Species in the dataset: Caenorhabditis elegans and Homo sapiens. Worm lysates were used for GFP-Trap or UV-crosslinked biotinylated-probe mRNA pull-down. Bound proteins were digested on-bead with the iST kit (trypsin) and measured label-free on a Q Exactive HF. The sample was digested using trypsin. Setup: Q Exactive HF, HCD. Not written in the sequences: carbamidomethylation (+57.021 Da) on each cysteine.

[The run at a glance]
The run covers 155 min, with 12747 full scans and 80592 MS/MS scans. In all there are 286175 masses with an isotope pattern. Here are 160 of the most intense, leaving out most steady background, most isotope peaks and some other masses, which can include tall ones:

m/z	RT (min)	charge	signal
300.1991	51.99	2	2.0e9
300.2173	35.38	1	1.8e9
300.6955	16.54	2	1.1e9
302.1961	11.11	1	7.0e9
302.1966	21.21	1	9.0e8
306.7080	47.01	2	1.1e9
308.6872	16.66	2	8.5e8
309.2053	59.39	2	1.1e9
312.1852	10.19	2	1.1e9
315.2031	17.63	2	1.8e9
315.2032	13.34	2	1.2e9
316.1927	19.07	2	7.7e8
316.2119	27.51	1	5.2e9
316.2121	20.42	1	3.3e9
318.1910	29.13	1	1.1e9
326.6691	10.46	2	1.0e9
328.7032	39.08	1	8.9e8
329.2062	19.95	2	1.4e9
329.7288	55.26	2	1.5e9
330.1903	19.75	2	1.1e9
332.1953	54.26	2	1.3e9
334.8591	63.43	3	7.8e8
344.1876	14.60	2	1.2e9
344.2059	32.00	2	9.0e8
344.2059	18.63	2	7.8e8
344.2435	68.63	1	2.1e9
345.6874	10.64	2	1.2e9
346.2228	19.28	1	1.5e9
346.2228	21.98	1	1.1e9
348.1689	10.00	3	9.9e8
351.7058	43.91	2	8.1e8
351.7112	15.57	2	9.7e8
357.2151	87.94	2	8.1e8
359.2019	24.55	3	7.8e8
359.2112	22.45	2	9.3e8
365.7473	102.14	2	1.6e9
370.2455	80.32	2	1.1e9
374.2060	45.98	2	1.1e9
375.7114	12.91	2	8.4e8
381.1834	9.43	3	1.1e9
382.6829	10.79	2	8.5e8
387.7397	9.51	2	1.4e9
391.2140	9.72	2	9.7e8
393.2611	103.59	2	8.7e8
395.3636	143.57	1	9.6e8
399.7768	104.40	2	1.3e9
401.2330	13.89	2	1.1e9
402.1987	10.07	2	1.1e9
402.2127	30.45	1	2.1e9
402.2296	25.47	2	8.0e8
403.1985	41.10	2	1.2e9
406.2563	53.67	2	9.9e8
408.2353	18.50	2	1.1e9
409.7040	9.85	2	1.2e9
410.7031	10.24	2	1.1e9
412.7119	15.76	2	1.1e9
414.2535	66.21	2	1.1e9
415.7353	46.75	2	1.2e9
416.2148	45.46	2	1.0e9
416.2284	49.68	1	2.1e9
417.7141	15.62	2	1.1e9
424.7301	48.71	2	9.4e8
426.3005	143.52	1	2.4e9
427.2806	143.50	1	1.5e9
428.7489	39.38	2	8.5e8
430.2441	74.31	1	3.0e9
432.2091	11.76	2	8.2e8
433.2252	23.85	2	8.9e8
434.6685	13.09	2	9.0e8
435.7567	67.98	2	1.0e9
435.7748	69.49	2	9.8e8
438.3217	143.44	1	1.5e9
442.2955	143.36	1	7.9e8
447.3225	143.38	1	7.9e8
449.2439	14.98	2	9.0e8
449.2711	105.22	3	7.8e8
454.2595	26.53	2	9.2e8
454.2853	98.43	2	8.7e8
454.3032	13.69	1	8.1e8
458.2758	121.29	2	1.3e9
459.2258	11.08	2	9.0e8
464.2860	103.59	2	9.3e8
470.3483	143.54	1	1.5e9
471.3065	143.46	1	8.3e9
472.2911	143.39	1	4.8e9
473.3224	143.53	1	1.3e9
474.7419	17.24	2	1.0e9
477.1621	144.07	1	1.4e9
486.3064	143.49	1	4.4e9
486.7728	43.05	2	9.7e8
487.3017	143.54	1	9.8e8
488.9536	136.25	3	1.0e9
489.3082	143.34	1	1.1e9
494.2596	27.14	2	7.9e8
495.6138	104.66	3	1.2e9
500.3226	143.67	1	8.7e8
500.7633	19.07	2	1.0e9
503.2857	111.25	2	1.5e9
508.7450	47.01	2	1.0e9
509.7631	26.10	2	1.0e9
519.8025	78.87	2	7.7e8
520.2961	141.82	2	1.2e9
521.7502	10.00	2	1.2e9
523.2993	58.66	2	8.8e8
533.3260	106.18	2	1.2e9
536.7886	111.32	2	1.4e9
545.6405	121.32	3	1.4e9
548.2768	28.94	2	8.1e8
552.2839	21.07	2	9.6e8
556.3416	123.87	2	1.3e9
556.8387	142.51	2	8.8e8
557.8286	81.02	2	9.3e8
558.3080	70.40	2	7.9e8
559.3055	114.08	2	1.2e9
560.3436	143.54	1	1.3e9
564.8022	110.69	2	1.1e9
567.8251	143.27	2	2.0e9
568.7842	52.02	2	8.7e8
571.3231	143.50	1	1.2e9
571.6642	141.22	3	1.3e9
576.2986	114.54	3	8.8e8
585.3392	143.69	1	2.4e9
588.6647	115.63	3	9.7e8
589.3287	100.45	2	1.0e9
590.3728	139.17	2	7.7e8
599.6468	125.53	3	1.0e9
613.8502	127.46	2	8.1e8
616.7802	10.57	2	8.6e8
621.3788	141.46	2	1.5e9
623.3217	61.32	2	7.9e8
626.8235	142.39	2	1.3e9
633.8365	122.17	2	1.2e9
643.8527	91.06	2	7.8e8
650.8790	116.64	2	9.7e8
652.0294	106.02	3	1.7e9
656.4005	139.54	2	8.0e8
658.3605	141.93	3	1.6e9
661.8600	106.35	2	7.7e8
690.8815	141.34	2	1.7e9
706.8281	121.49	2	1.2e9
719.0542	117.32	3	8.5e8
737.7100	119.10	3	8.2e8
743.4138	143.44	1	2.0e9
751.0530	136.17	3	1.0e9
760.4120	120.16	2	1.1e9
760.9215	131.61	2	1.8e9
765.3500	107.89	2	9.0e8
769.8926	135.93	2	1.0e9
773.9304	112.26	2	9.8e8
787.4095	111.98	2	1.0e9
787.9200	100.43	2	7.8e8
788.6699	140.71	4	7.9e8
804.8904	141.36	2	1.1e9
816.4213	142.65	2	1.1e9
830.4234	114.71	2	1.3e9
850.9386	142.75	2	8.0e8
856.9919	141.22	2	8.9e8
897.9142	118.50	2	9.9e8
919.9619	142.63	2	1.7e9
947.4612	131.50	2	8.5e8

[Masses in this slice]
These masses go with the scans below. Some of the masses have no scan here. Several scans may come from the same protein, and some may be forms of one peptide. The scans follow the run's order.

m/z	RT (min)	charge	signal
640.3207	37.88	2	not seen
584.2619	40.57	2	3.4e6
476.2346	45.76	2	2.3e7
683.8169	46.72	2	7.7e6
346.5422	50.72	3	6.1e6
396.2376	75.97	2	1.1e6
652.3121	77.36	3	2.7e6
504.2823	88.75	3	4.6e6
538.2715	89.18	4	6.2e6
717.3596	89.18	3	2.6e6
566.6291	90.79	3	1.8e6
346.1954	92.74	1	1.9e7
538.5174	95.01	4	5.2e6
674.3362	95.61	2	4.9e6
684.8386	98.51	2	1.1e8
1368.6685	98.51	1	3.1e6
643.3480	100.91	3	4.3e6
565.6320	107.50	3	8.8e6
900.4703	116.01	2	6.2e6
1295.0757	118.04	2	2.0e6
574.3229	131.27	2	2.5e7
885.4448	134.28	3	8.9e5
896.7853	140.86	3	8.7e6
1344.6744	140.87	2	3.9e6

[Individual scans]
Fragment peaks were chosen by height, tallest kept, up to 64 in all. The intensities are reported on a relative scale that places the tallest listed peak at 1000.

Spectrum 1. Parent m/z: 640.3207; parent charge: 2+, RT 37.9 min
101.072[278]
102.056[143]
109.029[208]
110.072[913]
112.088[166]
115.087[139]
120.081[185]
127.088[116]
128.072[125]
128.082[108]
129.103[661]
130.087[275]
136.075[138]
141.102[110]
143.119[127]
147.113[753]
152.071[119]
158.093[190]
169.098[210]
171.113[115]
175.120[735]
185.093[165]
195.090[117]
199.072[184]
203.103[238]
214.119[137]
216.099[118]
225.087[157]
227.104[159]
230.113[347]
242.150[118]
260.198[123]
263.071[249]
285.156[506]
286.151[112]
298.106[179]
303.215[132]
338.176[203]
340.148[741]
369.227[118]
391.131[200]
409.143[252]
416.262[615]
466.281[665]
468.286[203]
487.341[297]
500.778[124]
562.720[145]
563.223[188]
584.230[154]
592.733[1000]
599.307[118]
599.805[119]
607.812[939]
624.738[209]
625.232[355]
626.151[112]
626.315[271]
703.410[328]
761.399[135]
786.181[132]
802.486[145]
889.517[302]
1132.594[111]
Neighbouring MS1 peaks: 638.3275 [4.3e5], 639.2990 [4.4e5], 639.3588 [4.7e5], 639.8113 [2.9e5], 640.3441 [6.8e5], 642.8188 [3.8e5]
Proposed peptide: M[Oxidation]DQSVTDAIRK, probability 0.99
What each peak is:
- 147.11: y1+
- 129.10: y1-H2O+
- 703.41: y6+
- 889.52: y8+
- 487.34: y4+
- 101.07: Imm-Q
- 130.09: y1-NH3+
- 263.07: b2+
- 391.13: b3+
- 199.07: b2-CH4SO+
- 112.09: Imm-R-NH3
- 802.49: y7+
- 303.22: y2+
- 500.78: y9-NH3++
- 1132.59: y10+

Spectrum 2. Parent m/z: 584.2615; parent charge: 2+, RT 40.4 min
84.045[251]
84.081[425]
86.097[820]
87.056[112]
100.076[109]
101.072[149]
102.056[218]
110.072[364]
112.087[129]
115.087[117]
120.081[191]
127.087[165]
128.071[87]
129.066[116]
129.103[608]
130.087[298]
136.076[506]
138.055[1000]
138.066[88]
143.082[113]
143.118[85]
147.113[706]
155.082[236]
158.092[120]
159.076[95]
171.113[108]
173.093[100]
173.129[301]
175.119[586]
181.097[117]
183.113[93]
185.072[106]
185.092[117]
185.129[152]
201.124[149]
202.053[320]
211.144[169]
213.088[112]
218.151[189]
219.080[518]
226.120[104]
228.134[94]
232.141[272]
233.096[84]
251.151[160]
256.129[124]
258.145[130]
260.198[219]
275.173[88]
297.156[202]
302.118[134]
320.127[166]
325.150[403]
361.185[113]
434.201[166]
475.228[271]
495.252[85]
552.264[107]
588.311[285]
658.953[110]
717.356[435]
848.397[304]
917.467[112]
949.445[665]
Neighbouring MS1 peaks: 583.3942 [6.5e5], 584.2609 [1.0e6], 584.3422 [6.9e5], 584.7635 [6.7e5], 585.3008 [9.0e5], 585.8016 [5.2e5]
Proposed peptide: AM[Oxidation]TMEINEGR, probability 0.99
What each peak is:
- 86.10: Imm-L/I
- 949.45: y8+
- 175.12: y1+
- 219.08: b2+
- 717.36: y6+
- 848.40: y7+
- 588.31: y5+
- 232.14: y2+
- 475.23: y4+
- 84.05: Imm-E-H2O
- 155.08: b2-CH4SO+
- 102.06: Imm-E
- 320.13: b3+
- 302.12: b3-H2O+
- 112.09: Imm-R-NH3
- 256.13: b3-CH4SO+
- 158.09: y1-NH3+
- 361.19: y3+
- 87.06: Imm-N
- 552.26: parent-CH4SO++

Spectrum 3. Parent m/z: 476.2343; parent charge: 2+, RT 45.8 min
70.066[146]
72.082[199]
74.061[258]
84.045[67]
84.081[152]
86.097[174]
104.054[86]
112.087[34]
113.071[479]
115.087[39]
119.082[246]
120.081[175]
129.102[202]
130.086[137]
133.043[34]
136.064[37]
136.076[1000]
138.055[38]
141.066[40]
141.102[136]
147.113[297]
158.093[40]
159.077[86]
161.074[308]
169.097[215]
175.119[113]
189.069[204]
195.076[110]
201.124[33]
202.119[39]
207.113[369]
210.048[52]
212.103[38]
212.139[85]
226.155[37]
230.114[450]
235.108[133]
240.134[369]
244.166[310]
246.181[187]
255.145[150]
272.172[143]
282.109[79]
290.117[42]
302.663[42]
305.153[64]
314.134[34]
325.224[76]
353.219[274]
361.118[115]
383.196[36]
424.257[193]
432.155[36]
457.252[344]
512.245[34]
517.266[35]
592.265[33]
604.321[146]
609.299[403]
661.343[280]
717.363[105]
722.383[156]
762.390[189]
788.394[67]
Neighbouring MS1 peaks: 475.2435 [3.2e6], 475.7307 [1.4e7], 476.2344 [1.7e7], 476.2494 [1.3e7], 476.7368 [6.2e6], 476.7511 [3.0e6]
Proposed peptide: GMTGFGQPR isolated at M+1, probability 0.80 / YAAECLPK, probability 0.15
What each peak is, taking the likeliest candidate:
- 457.25: y4+
- 161.07: a2+
- 661.34: y6+
- 74.06: Imm-T
- 189.07: b2+
- 762.39: y7+
- 120.08: Imm-F
- 255.15: y2-NH3+
- 604.32: y5+
- 70.07: Imm-P
- 272.17: y2+
- 175.12: y1+
- 104.05: Imm-M
- 84.05: Imm-Q-NH3
- 290.12: b3+
- 302.66: y5++
- 158.09: y1-NH3+
- 112.09: Imm-R-NH3

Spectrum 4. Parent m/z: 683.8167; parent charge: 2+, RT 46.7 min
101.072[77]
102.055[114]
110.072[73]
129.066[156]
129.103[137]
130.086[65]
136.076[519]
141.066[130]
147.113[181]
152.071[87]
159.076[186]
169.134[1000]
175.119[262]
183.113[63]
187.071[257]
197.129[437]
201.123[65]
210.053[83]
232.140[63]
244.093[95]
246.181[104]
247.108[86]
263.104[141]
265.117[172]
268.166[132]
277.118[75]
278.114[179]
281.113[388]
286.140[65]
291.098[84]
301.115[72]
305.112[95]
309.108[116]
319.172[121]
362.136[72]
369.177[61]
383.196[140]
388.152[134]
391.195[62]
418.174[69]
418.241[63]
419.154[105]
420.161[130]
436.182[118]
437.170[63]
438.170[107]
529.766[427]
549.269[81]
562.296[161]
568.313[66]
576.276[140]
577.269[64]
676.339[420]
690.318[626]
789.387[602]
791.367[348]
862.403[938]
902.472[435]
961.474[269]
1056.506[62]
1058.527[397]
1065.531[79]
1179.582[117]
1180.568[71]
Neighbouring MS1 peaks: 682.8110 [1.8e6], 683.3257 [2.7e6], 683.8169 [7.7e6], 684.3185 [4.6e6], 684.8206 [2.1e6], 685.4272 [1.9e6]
Proposed peptide: GEGGYLVNSQGER isolated at M+1, probability 0.65
What each peak is:
- 690.32: y6+
- 789.39: y7+
- 136.08: Imm-Y
- 902.47: y8+
- 676.34: b7+
- 175.12: y1+
- 187.07: b2+
- 159.08: a2+
- 278.11: int. GGY
- 576.28: y5+
- 1179.58: y11+
- 102.06: Imm-E
- 244.09: b3+
- 549.27: a6+
- 1065.53: y9+
- 101.07: Imm-Q
- 301.12: b4+
- 577.27: b6+

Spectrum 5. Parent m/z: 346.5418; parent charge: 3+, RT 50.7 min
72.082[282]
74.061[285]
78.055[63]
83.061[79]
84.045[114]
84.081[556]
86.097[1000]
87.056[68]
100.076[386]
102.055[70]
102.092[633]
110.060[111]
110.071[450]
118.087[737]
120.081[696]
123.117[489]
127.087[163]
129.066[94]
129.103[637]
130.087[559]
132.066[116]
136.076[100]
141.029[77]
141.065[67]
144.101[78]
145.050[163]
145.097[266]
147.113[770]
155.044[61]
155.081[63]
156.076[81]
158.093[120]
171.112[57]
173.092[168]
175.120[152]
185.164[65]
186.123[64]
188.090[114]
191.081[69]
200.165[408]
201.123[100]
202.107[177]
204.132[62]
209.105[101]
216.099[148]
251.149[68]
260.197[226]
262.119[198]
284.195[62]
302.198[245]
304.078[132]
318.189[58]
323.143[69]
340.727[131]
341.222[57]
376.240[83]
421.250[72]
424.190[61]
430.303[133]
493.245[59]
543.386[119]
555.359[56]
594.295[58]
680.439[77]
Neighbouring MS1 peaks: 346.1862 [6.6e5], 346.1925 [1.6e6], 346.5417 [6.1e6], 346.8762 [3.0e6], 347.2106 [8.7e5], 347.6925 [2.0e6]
Proposed peptide: ATNAHLGILK, probability 0.99
What each peak is:
- 86.10: Imm-L/I
- 147.11: y1+
- 129.10: y1-H2O+
- 130.09: y1-NH3+
- 84.08: Imm-K-NH3
- 110.07: Imm-H
- 74.06: y1++
- 145.10: a2+
- 260.20: y2+
- 173.09: b2+
- 430.30: y4+
- 340.73: y6++
- 543.39: y5+
- 680.44: y6+
- 87.06: Imm-N
- 155.08: b2-H2O+
- 284.20: int. LGI

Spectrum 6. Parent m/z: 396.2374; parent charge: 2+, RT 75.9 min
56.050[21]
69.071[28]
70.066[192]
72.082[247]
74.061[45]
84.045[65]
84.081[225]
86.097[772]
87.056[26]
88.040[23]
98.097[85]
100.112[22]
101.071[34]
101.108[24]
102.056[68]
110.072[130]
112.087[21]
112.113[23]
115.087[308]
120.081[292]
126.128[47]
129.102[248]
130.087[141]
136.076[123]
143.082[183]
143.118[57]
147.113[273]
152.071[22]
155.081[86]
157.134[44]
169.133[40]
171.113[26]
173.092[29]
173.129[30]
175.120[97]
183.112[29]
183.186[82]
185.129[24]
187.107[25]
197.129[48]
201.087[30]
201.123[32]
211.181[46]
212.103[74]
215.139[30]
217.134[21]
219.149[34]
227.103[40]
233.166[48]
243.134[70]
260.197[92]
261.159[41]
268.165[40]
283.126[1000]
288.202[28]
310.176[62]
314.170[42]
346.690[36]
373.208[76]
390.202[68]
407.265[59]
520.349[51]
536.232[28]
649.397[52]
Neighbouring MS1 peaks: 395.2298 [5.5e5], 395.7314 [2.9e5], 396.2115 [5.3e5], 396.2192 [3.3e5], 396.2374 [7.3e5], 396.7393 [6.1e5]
Proposed peptide: AAELFIK, probability 0.90 / AAEIFLK, probability 0.05
What each peak is, taking the likeliest candidate:
- 86.10: Imm-L/I
- 115.09: a2+
- 120.08: Imm-F
- 147.11: y1+
- 129.10: y1-H2O+
- 84.08: Imm-K-NH3
- 143.08: b2+
- 130.09: y1-NH3+
- 260.20: y2+
- 102.06: Imm-E
- 390.20: int. ELF
- 84.05: Imm-E-H2O
- 407.27: y3+
- 649.40: y5+
- 520.35: y4+
- 314.17: int. AEL
- 101.11: Imm-K

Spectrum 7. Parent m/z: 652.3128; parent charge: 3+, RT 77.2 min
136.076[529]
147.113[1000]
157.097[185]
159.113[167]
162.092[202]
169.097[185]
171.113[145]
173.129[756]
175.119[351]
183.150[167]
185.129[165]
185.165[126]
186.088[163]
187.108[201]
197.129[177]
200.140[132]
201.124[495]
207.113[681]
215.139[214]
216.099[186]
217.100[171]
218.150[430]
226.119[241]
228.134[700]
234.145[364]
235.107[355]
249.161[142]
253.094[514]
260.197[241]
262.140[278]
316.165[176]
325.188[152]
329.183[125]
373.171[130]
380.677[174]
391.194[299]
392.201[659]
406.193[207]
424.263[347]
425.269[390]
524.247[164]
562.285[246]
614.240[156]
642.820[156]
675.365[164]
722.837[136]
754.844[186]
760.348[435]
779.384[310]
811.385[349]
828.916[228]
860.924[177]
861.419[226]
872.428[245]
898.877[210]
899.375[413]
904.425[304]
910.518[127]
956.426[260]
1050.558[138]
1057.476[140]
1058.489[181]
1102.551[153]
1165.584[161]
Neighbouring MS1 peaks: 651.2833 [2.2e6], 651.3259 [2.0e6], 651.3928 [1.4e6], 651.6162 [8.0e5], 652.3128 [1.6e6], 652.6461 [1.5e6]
Proposed peptide: not identified

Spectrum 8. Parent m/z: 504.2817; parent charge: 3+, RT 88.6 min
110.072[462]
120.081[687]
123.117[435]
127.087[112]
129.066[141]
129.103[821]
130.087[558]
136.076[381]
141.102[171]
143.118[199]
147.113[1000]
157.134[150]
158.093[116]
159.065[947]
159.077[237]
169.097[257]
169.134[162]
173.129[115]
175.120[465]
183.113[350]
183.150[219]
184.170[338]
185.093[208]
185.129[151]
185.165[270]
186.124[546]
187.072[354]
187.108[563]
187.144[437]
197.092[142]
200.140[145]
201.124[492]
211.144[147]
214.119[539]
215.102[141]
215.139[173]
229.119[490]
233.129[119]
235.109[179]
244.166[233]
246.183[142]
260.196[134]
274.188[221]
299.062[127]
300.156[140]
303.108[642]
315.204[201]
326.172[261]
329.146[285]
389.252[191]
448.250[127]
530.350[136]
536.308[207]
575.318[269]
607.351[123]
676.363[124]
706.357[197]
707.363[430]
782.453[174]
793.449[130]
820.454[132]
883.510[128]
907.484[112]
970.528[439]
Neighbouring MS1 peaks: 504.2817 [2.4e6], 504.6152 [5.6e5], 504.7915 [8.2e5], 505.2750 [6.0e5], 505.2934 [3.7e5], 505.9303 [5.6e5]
Proposed peptide: LDVNVSTGTNHLLK, probability 0.99
What each peak is:
- 147.11: y1+
- 129.10: y1-H2O+
- 130.09: y1-NH3+
- 201.12: a2+
- 229.12: b2+
- 110.07: Imm-H
- 970.53: y9+
- 187.14: y3++
- 329.15: int. DVN
- 782.45: y7+
- 260.20: y2+
- 883.51: y8+
- 607.35: y5-NH3+

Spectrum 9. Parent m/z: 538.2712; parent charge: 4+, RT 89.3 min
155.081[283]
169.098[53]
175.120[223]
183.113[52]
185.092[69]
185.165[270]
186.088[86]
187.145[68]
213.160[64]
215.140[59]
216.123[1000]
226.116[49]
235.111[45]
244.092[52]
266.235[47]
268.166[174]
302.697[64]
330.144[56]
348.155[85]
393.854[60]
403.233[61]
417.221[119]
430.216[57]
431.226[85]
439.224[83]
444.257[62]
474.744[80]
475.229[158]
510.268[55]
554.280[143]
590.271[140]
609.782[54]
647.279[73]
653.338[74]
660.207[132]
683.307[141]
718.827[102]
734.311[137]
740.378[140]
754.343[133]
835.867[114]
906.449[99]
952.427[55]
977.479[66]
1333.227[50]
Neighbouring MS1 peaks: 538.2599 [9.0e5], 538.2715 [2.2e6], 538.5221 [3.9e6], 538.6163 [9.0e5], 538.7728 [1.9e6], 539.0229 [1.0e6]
Proposed peptide: VIPGLYAAGECAAHSVHGANR, probability 0.99
What each peak is:
- 185.17: a2+
- 175.12: y1+
- 268.17: int. IPG
- 554.28: y5+
- 683.31: y13++
- 740.38: y7+
- 590.27: y11++
- 754.34: y15++
- 417.22: y4+
- 835.87: y16++
- 718.83: y14++
- 431.23: int. PGLY
- 439.22: y8++
- 474.74: y9++
- 653.34: y6+
- 213.16: b2+
- 393.85: y11+++
- 430.22: y8-H2O++
- 510.27: y10++

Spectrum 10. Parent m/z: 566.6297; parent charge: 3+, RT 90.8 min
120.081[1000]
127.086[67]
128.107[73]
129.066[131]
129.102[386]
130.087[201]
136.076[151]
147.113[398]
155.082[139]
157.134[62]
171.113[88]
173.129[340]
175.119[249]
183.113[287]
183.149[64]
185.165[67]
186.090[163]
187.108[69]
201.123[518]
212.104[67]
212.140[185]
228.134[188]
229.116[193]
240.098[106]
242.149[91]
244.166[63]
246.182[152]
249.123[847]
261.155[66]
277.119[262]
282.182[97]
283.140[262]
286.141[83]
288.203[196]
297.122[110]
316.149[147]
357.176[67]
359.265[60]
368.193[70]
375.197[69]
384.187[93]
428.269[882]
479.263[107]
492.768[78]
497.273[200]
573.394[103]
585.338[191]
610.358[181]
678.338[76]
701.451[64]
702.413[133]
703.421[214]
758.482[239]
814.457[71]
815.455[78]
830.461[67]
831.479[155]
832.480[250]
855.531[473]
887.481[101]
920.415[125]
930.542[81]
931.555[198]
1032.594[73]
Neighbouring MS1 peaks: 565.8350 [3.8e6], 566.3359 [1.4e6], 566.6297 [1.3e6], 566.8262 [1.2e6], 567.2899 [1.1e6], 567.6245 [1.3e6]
Proposed peptide: LDIGAVYNHEPINNK isolated at M+1, probability 0.85
What each peak is:
- 201.12: a2+
- 147.11: y1+
- 129.10: y1-H2O+
- 130.09: y1-NH3+
- 229.12: b2+
- 585.34: y5+
- 136.08: Imm-Y
- 678.34: y12++
- 375.20: y3+
- 261.16: y2+

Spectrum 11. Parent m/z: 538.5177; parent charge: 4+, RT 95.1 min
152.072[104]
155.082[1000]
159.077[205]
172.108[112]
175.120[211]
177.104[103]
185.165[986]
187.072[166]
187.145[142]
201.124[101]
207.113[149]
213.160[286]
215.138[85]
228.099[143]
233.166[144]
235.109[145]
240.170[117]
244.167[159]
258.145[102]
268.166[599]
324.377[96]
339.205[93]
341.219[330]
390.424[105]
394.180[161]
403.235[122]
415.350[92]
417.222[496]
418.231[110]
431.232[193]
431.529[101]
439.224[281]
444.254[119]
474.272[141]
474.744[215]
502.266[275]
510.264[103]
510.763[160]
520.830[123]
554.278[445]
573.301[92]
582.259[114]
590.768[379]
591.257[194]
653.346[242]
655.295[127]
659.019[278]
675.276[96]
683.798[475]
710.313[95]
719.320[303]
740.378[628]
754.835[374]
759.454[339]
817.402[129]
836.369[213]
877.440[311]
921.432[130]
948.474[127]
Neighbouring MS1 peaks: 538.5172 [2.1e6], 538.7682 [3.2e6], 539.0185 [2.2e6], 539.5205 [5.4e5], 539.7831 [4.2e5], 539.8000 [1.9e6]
Proposed peptide: none found

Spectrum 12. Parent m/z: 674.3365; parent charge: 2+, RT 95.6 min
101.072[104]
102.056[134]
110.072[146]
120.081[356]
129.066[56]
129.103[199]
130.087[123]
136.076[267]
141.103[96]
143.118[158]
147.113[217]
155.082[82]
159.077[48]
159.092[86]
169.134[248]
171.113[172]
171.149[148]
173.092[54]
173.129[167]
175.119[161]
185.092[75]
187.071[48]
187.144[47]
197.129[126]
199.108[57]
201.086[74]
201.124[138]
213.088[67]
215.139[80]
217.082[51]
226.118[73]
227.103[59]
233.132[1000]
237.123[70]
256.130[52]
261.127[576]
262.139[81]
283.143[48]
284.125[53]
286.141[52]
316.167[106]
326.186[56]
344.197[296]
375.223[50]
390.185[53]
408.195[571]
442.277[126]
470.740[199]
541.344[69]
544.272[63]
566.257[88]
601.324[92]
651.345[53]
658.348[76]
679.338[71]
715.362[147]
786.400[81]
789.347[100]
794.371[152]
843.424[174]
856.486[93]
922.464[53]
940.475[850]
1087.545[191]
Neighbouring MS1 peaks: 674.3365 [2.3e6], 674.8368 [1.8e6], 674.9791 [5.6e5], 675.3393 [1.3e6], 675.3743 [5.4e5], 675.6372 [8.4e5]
Proposed peptide: M[Oxidation]IFPGAGGPELDK, probability 0.99
What each peak is:
- 233.13: a2+
- 940.48: y10+
- 261.13: b2+
- 408.20: b3+
- 120.08: Imm-F
- 344.20: b3-CH4SO+
- 147.11: y1+
- 470.74: y10++
- 129.10: y1-H2O+
- 1087.55: y11+
- 843.42: y9+
- 715.36: y7+
- 102.06: Imm-E
- 197.13: b2-CH4SO+
- 130.09: y1-NH3+
- 101.07: int. GA-CO
- 601.32: y5+
- 155.08: int. PG
- 786.40: y8+
- 262.14: y2+
- 658.35: y6+
- 226.12: int. PGA
- 544.27: y11++
- 227.10: int. PE
- 199.11: int. PE-CO
- 129.07: int. GA
- 390.19: b3-H2O+
- 922.46: y10-H2O+
- 284.13: int. GPE
- 375.22: y3+
- 283.14: int. PGAG

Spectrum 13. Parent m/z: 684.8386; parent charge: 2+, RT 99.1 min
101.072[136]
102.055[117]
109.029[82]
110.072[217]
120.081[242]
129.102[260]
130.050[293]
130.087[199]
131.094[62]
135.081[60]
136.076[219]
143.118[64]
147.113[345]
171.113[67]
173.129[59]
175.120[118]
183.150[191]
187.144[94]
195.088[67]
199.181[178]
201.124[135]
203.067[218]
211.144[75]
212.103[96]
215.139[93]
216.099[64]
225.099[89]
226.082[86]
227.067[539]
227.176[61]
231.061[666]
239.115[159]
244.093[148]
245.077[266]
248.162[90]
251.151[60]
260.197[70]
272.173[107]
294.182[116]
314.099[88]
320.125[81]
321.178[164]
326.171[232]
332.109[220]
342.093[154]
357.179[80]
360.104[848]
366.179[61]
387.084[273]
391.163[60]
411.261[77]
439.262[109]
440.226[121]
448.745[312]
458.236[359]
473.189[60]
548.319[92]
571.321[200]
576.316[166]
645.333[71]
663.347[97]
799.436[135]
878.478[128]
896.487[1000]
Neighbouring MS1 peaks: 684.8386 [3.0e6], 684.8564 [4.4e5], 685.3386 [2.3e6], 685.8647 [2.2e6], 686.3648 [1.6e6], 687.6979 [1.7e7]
Proposed peptide: [Acetyl]-SDDLPIDIHSSK, probability 0.99
What each peak is:
- 896.49: y8+
- 360.10: b3+
- 231.06: int. DD
- 227.07: b2-H2O+
- 458.24: y4+
- 147.11: y1+
- 448.75: y8++
- 130.05: b1+
- 245.08: b2+
- 129.10: y1-H2O+
- 326.17: int. DLP
- 332.11: a3+
- 203.07: int. DD-CO
- 110.07: Imm-H
- 571.32: y5+
- 130.09: y1-NH3+
- 183.15: int. LP-CO
- 576.32: int. PIDIH
- 321.18: y3+
- 342.09: b3-H2O+
- 799.44: y7+
- 878.48: y8-H2O+
- 440.23: y4-H2O+
- 102.06: a1+
- 663.35: int. PIDIHS
- 225.10: int. HS
- 211.14: int. LP
- 366.18: int. DIH
- 473.19: b4+
- 251.15: int. IH

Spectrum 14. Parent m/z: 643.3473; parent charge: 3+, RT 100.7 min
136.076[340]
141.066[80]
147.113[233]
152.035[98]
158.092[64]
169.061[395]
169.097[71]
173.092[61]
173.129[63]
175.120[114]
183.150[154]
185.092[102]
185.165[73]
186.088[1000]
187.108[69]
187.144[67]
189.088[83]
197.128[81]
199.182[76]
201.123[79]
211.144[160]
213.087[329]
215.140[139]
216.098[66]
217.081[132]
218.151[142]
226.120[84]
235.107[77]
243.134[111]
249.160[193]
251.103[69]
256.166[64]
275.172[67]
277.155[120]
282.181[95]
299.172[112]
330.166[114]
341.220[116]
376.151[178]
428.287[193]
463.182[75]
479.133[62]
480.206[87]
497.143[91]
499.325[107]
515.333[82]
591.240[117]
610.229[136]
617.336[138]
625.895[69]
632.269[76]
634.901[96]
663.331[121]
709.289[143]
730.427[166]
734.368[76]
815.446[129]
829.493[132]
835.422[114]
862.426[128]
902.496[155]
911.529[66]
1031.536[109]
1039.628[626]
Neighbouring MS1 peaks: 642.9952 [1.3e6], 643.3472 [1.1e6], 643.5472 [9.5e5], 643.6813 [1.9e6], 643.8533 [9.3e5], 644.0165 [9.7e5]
Proposed peptide: GQLPDYSQPIVLNAERK, probability 0.90
What each peak is:
- 186.09: b2+
- 1039.63: y9+
- 169.06: b2-NH3+
- 136.08: Imm-Y
- 147.11: y1+
- 376.15: int. PDY
- 730.43: y6+
- 617.34: y5+
- 829.49: y7+
- 815.45: y14++
- 591.24: int. PDYSQ
- 299.17: b3+
- 463.18: int. PDYS
- 158.09: a2+

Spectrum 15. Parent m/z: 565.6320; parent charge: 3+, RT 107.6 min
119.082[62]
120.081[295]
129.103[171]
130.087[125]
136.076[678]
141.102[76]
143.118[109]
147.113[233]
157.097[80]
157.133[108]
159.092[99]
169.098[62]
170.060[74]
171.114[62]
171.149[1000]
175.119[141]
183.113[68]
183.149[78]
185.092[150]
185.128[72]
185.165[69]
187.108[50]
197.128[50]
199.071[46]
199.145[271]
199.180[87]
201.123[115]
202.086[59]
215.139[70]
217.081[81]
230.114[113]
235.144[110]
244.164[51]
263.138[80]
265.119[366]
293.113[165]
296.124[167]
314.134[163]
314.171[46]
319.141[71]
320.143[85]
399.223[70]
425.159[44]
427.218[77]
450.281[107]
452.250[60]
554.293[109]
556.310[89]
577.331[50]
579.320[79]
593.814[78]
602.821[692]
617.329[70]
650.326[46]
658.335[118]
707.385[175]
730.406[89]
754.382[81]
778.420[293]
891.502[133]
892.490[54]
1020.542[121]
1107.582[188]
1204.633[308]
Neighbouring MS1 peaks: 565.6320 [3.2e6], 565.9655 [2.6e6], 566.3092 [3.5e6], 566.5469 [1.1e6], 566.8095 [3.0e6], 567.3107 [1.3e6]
Proposed peptide: VVYEPSELAQEFRK, probability 0.99
What each peak is:
- 171.15: a2+
- 602.82: y10++
- 136.08: Imm-Y
- 265.12: int. YE-CO
- 1204.63: y10+
- 120.08: Imm-F
- 778.42: y6+
- 199.15: b2+
- 147.11: y1+
- 1107.58: y9+
- 707.39: y5+
- 129.10: y1-H2O+
- 296.12: int. EPS-H2O
- 293.11: int. YE
- 314.13: int. EPS
- 185.09: int. PS
- 891.50: y7+
- 130.09: y1-NH3+
- 1020.54: y8+
- 658.34: y11-H2O++
- 235.14: int. VY-CO
- 554.29: y9++
- 157.13: int. LA-CO
- 450.28: y3+
- 217.08: int. SE
- 263.14: int. VY
- 157.10: int. PS-CO
- 579.32: y4+
- 593.81: y10-H2O++
- 427.22: int. PSEL
- 185.13: int. LA
- 314.17: int. ELA
- 199.07: int. SE-H2O

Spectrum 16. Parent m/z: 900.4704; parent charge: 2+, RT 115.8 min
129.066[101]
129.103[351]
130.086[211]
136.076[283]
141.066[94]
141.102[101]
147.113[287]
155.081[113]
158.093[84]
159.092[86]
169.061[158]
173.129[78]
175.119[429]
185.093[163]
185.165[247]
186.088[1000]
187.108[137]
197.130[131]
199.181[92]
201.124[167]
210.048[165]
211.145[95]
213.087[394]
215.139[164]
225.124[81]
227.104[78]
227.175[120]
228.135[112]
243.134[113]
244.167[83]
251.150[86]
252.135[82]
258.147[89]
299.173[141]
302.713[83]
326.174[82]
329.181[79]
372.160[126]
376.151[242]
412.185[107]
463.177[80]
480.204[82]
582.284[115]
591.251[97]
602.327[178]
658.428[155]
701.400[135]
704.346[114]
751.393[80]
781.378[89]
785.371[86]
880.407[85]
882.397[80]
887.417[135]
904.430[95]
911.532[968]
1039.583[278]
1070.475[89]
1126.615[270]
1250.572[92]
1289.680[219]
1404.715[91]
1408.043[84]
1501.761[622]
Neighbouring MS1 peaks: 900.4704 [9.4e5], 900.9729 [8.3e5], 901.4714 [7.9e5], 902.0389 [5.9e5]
Compared with scan 14, this peptide measures about 128.09 Da lighter. The peaks in common include that scan's b2+ and b3+. Moved by the same mass, divided by the ion's charge: scan 14's y6+ to 602.33 (y5+ here), y7+ to 701.40 (y6+ here), y9+ to 911.53 (y8+ here), y14++ to 751.39 (y13++ here).
Proposed peptide: GQLPDYSQPIVLNAER, probability 0.99
What each peak is:
- 186.09: b2+
- 911.53: y8+
- 1501.76: y13+
- 175.12: y1+
- 213.09: int. PD
- 136.08: Imm-Y
- 1039.58: y9+
- 1126.62: y10+
- 376.15: int. PDY
- 1289.68: y11+
- 602.33: y5+
- 185.09: int. PD-CO
- 169.06: b2-NH3+
- 299.17: b3+
- 701.40: y6+
- 228.14: int. LN
- 211.15: int. LP
- 1404.72: y12+
- 158.09: a2+
- 326.17: int. LPD
- 751.39: y13++

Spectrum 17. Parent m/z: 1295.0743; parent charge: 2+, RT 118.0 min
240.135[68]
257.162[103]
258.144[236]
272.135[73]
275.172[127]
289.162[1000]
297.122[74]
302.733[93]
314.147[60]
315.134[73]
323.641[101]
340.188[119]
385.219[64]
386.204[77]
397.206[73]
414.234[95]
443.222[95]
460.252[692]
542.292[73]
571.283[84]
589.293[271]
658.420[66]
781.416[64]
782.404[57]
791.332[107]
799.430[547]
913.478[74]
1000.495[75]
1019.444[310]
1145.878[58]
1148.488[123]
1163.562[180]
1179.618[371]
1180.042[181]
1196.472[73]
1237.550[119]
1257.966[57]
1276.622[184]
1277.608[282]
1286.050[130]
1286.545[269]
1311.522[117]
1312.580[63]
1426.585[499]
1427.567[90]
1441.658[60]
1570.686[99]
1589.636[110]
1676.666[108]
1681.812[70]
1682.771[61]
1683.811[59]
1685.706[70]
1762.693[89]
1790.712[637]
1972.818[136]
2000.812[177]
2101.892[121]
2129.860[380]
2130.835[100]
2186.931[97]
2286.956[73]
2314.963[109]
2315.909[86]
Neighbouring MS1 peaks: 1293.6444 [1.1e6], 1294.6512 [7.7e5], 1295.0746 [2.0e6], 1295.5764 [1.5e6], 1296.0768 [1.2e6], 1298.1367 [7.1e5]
Proposed peptide: DDFQERIDEYDYSNPLEGQQK, probability 0.99
What each peak is:
- 460.25: y4+
- 1790.71: b14+
- 799.43: y7+
- 1426.59: b11+
- 2129.86: b17+
- 1019.44: b8+
- 589.29: y5+
- 1286.55: parent-NH3++
- 258.14: y2-NH3+
- 1180.04: y19++
- 1163.56: y10+
- 2000.81: b16+
- 1286.05: parent-H2O++
- 275.17: y2+
- 1148.49: b9+
- 2101.89: a17+
- 1237.55: y20++
- 340.19: int. PLE
- 1589.64: b12+
- 2314.96: b19+
- 1676.67: b13+
- 791.33: b6+
- 257.16: y2-H2O+
- 1570.69: y13+
- 2186.93: b18+
- 443.22: y4-NH3+
- 571.28: y5-H2O+
- 386.20: y3-NH3+
- 1000.50: y9+
- 913.48: y8+
- 397.21: int. PLEG
- 1685.71: y14+
- 781.42: y7-H2O+
- 385.22: y3-H2O+
- 1441.66: y12+
- 314.15: int. GQQ
- 782.40: y7-NH3+

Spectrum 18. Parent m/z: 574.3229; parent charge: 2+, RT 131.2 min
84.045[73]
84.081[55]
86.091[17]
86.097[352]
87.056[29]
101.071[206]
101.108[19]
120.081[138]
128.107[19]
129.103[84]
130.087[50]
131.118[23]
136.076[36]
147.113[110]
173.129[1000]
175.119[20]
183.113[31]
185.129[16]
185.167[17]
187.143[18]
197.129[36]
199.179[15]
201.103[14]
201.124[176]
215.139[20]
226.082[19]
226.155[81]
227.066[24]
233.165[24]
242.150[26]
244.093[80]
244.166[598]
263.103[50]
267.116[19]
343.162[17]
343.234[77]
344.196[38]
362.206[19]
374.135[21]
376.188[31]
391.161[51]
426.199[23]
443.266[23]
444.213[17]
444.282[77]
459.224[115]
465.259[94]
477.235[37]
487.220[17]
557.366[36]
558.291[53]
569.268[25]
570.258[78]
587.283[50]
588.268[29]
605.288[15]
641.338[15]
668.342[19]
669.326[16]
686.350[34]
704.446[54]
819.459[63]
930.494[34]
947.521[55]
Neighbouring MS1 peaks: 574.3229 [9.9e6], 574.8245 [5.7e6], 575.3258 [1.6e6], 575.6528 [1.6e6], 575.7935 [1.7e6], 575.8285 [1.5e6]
Proposed peptide: SLQDFLTVPK, probability 0.99
What each peak is:
- 173.13: a2+
- 244.17: y2+
- 86.10: Imm-L/I
- 101.07: Imm-Q
- 201.12: b2+
- 120.08: Imm-F
- 147.11: y1+
- 465.26: y8-H2O++
- 129.10: y1-H2O+
- 226.16: y2-H2O+
- 244.09: int. QD
- 343.23: y3+
- 444.28: y4+
- 84.05: Imm-Q-NH3
- 819.46: y7+
- 84.08: Imm-K-NH3
- 947.52: y8+
- 391.16: int. QDF
- 130.09: y1-NH3+
- 263.10: int. DF
- 344.20: int. FLT-H2O
- 477.24: int. DFLT
- 557.37: y5+
- 197.13: int. VP
- 686.35: b6-H2O+
- 930.49: y8-NH3+
- 376.19: int. DFL
- 183.11: b2-H2O+
- 242.15: int. LQ
- 426.20: b4-H2O+
- 215.14: int. LT
- 362.21: int. FLT
- 101.11: Imm-K
- 187.14: int. LT-CO
- 444.21: b4+

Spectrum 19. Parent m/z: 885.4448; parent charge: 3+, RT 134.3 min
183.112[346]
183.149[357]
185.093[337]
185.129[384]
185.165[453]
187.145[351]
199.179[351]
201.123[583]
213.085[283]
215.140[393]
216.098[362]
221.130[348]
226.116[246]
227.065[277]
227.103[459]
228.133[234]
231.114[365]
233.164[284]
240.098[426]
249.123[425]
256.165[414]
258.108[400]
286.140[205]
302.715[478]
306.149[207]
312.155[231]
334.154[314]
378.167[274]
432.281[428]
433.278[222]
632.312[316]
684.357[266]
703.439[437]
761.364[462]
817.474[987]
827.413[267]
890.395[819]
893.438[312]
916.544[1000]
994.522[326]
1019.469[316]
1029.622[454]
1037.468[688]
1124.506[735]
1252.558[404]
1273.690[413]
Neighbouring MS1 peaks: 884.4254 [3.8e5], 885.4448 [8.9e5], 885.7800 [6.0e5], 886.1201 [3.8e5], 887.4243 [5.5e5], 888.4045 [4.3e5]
Proposed peptide: VFRNDEEFSQQDEIVNGTLTALK isolated at M+1, probability 0.99
What each peak is:
- 916.54: y9+
- 817.47: y8+
- 890.40: b7+
- 1124.51: b9+
- 1037.47: b8+
- 761.36: b6+
- 1029.62: y10+
- 703.44: y7+
- 432.28: y4+
- 1273.69: y12+
- 1252.56: b10+
- 215.14: int. TL
- 185.13: int. AL
- 216.10: int. SQ
- 187.15: int. TL-CO
- 1019.47: b8-H2O+
- 632.31: b5+

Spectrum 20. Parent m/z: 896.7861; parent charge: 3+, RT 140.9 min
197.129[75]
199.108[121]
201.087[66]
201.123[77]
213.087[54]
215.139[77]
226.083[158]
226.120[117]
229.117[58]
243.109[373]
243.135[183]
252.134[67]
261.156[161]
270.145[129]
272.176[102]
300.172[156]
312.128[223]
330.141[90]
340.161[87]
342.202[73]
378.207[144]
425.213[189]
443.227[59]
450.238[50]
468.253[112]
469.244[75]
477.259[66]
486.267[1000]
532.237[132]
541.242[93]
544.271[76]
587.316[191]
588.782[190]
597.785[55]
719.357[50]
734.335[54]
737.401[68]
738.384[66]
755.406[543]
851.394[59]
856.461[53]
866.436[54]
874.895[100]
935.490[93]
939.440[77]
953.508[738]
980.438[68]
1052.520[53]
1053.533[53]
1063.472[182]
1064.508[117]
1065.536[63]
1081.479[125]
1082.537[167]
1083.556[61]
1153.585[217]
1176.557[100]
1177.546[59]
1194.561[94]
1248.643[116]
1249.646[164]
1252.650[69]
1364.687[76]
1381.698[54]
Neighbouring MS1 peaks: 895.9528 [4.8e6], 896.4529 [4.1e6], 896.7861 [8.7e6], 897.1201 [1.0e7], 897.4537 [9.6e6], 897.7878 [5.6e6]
Proposed peptide: NQSITSGYETILEVAEPTPATPQNK, probability 0.99
What each peak is:
- 486.27: y4+
- 953.51: y9+
- 755.41: y7+
- 243.11: b2+
- 312.13: b3-H2O+
- 1153.59: y11+
- 587.32: y5+
- 425.21: b4-H2O+
- 243.14: int. LE
- 1063.47: b10-H2O+
- 1082.54: y10+
- 261.16: y2+
- 226.08: b2-NH3+
- 378.21: y7++
- 270.15: int. TPA
- 1081.48: b10+
- 199.11: int. PT
- 226.12: int. PQ
- 468.25: y9-H2O++
- 1176.56: b11-H2O+
- 1194.56: b11+
- 935.49: y9-H2O+
- 330.14: b3+
- 340.16: int. PQN
- 215.14: int. IT
- 201.12: int. SI
- 1364.69: y13-NH3+
- 544.27: b5+
- 469.24: y4-NH3+
- 197.13: int. IT-H2O
- 342.20: int. LEV
- 1252.65: y12+
- 737.40: y7-H2O+
- 980.44: b9+
- 252.13: int. TPA-H2O
- 477.26: y9++
- 201.09: int. AE
- 738.38: y7-NH3+
- 1065.54: y10-NH3+
- 851.39: b8+
- 1177.55: b11-NH3+
- 443.23: b4+
- 229.12: int. EV
- 1381.70: y13+
- 856.46: y8+

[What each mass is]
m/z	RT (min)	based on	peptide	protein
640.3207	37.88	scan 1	M[Oxidation]DQSVTDAIRK	cdkr-3
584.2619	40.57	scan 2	AM[Oxidation]TMEINEGR	sdha-2
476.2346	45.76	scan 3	GMTGFGQPR isolated at M+1 (uncertain)	unc-87, if the peptide is right
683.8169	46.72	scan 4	GEGGYLVNSQGER isolated at M+1 (uncertain)	sdha-2, if the peptide is right
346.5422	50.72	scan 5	ATNAHLGILK	Developmentally-regulated GTP-binding protein 1 (G5EGL2)
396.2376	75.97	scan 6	AAELFIK	pole-4
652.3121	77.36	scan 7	no label	-
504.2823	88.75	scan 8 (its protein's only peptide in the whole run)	LDVNVSTGTNHLLK	pri-1 (rests on one peptide)
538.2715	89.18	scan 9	VIPGLYAAGECAAHSVHGANR	sdha-2
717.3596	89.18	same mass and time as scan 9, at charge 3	VIPGLYAAGECAAHSVHGANR	sdha-2
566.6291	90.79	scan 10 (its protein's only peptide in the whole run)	LDIGAVYNHEPINNK isolated at M+1	pri-1 (rests on one peptide)
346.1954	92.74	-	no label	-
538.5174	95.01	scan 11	no label	-
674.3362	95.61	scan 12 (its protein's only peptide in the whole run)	M[Oxidation]IFPGAGGPELDK	C4-dicarboxylate ABC transporter (Q9N416) (rests on one peptide)
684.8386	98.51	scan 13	[Acetyl]-SDDLPIDIHSSK	cdkr-3
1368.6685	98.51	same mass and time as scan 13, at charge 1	[Acetyl]-SDDLPIDIHSSK	cdkr-3
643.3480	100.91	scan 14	GQLPDYSQPIVLNAERK	Developmentally-regulated GTP-binding protein 1 (G5EGL2)
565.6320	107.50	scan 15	VVYEPSELAQEFRK	nuo-2
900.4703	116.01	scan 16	GQLPDYSQPIVLNAER	Developmentally-regulated GTP-binding protein 1 (G5EGL2)
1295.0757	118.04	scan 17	DDFQERIDEYDYSNPLEGQQK	sdha-2
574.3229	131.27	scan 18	SLQDFLTVPK	GLOBIN domain-containing protein (C6KRL2)
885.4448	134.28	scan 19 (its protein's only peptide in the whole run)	VFRNDEEFSQQDEIVNGTLTALK isolated at M+1	unc-95 (rests on one peptide)
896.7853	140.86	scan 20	NQSITSGYETILEVAEPTPATPQNK	nuo-2
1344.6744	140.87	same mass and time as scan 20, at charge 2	NQSITSGYETILEVAEPTPATPQNK	nuo-2

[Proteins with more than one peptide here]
- Scans 1 and 13: 2 peptides of CDK5RAP3 protein homolog (cdkr-3, Q9U2Y2). These scans cover residues 2-13 and 134-144 of its 489 residues.
- Scans 2, 9 and 17: 3 peptides of Succinate dehydrogenase [ubiquinone] flavoprotein subunit, mitochondrial (sdha-2, O44954). These scans cover residues 320-329, 406-426 and 571-591 of its 640 residues. Scan 4 may belong here too.
- Scans 5, 14 and 16: 3 peptides of Developmentally-regulated GTP-binding protein 1 (CELE_T28D6.6, G5EGL2). These scans cover residues 22-31 and 298-314 of its 366 residues.
- Scans 8 and 10: 2 peptides of DNA primase small subunit (pri-1, P34471). These scans cover residues 77-91 and 314-327 of its 410 residues.
- Scans 15 and 20: 2 peptides of NADH dehydrogenase [ubiquinone] iron-sulfur protein 3, mitochondrial (nuo-2, Q86NC2). These scans cover residues 216-229 and 244-268 of its 268 residues.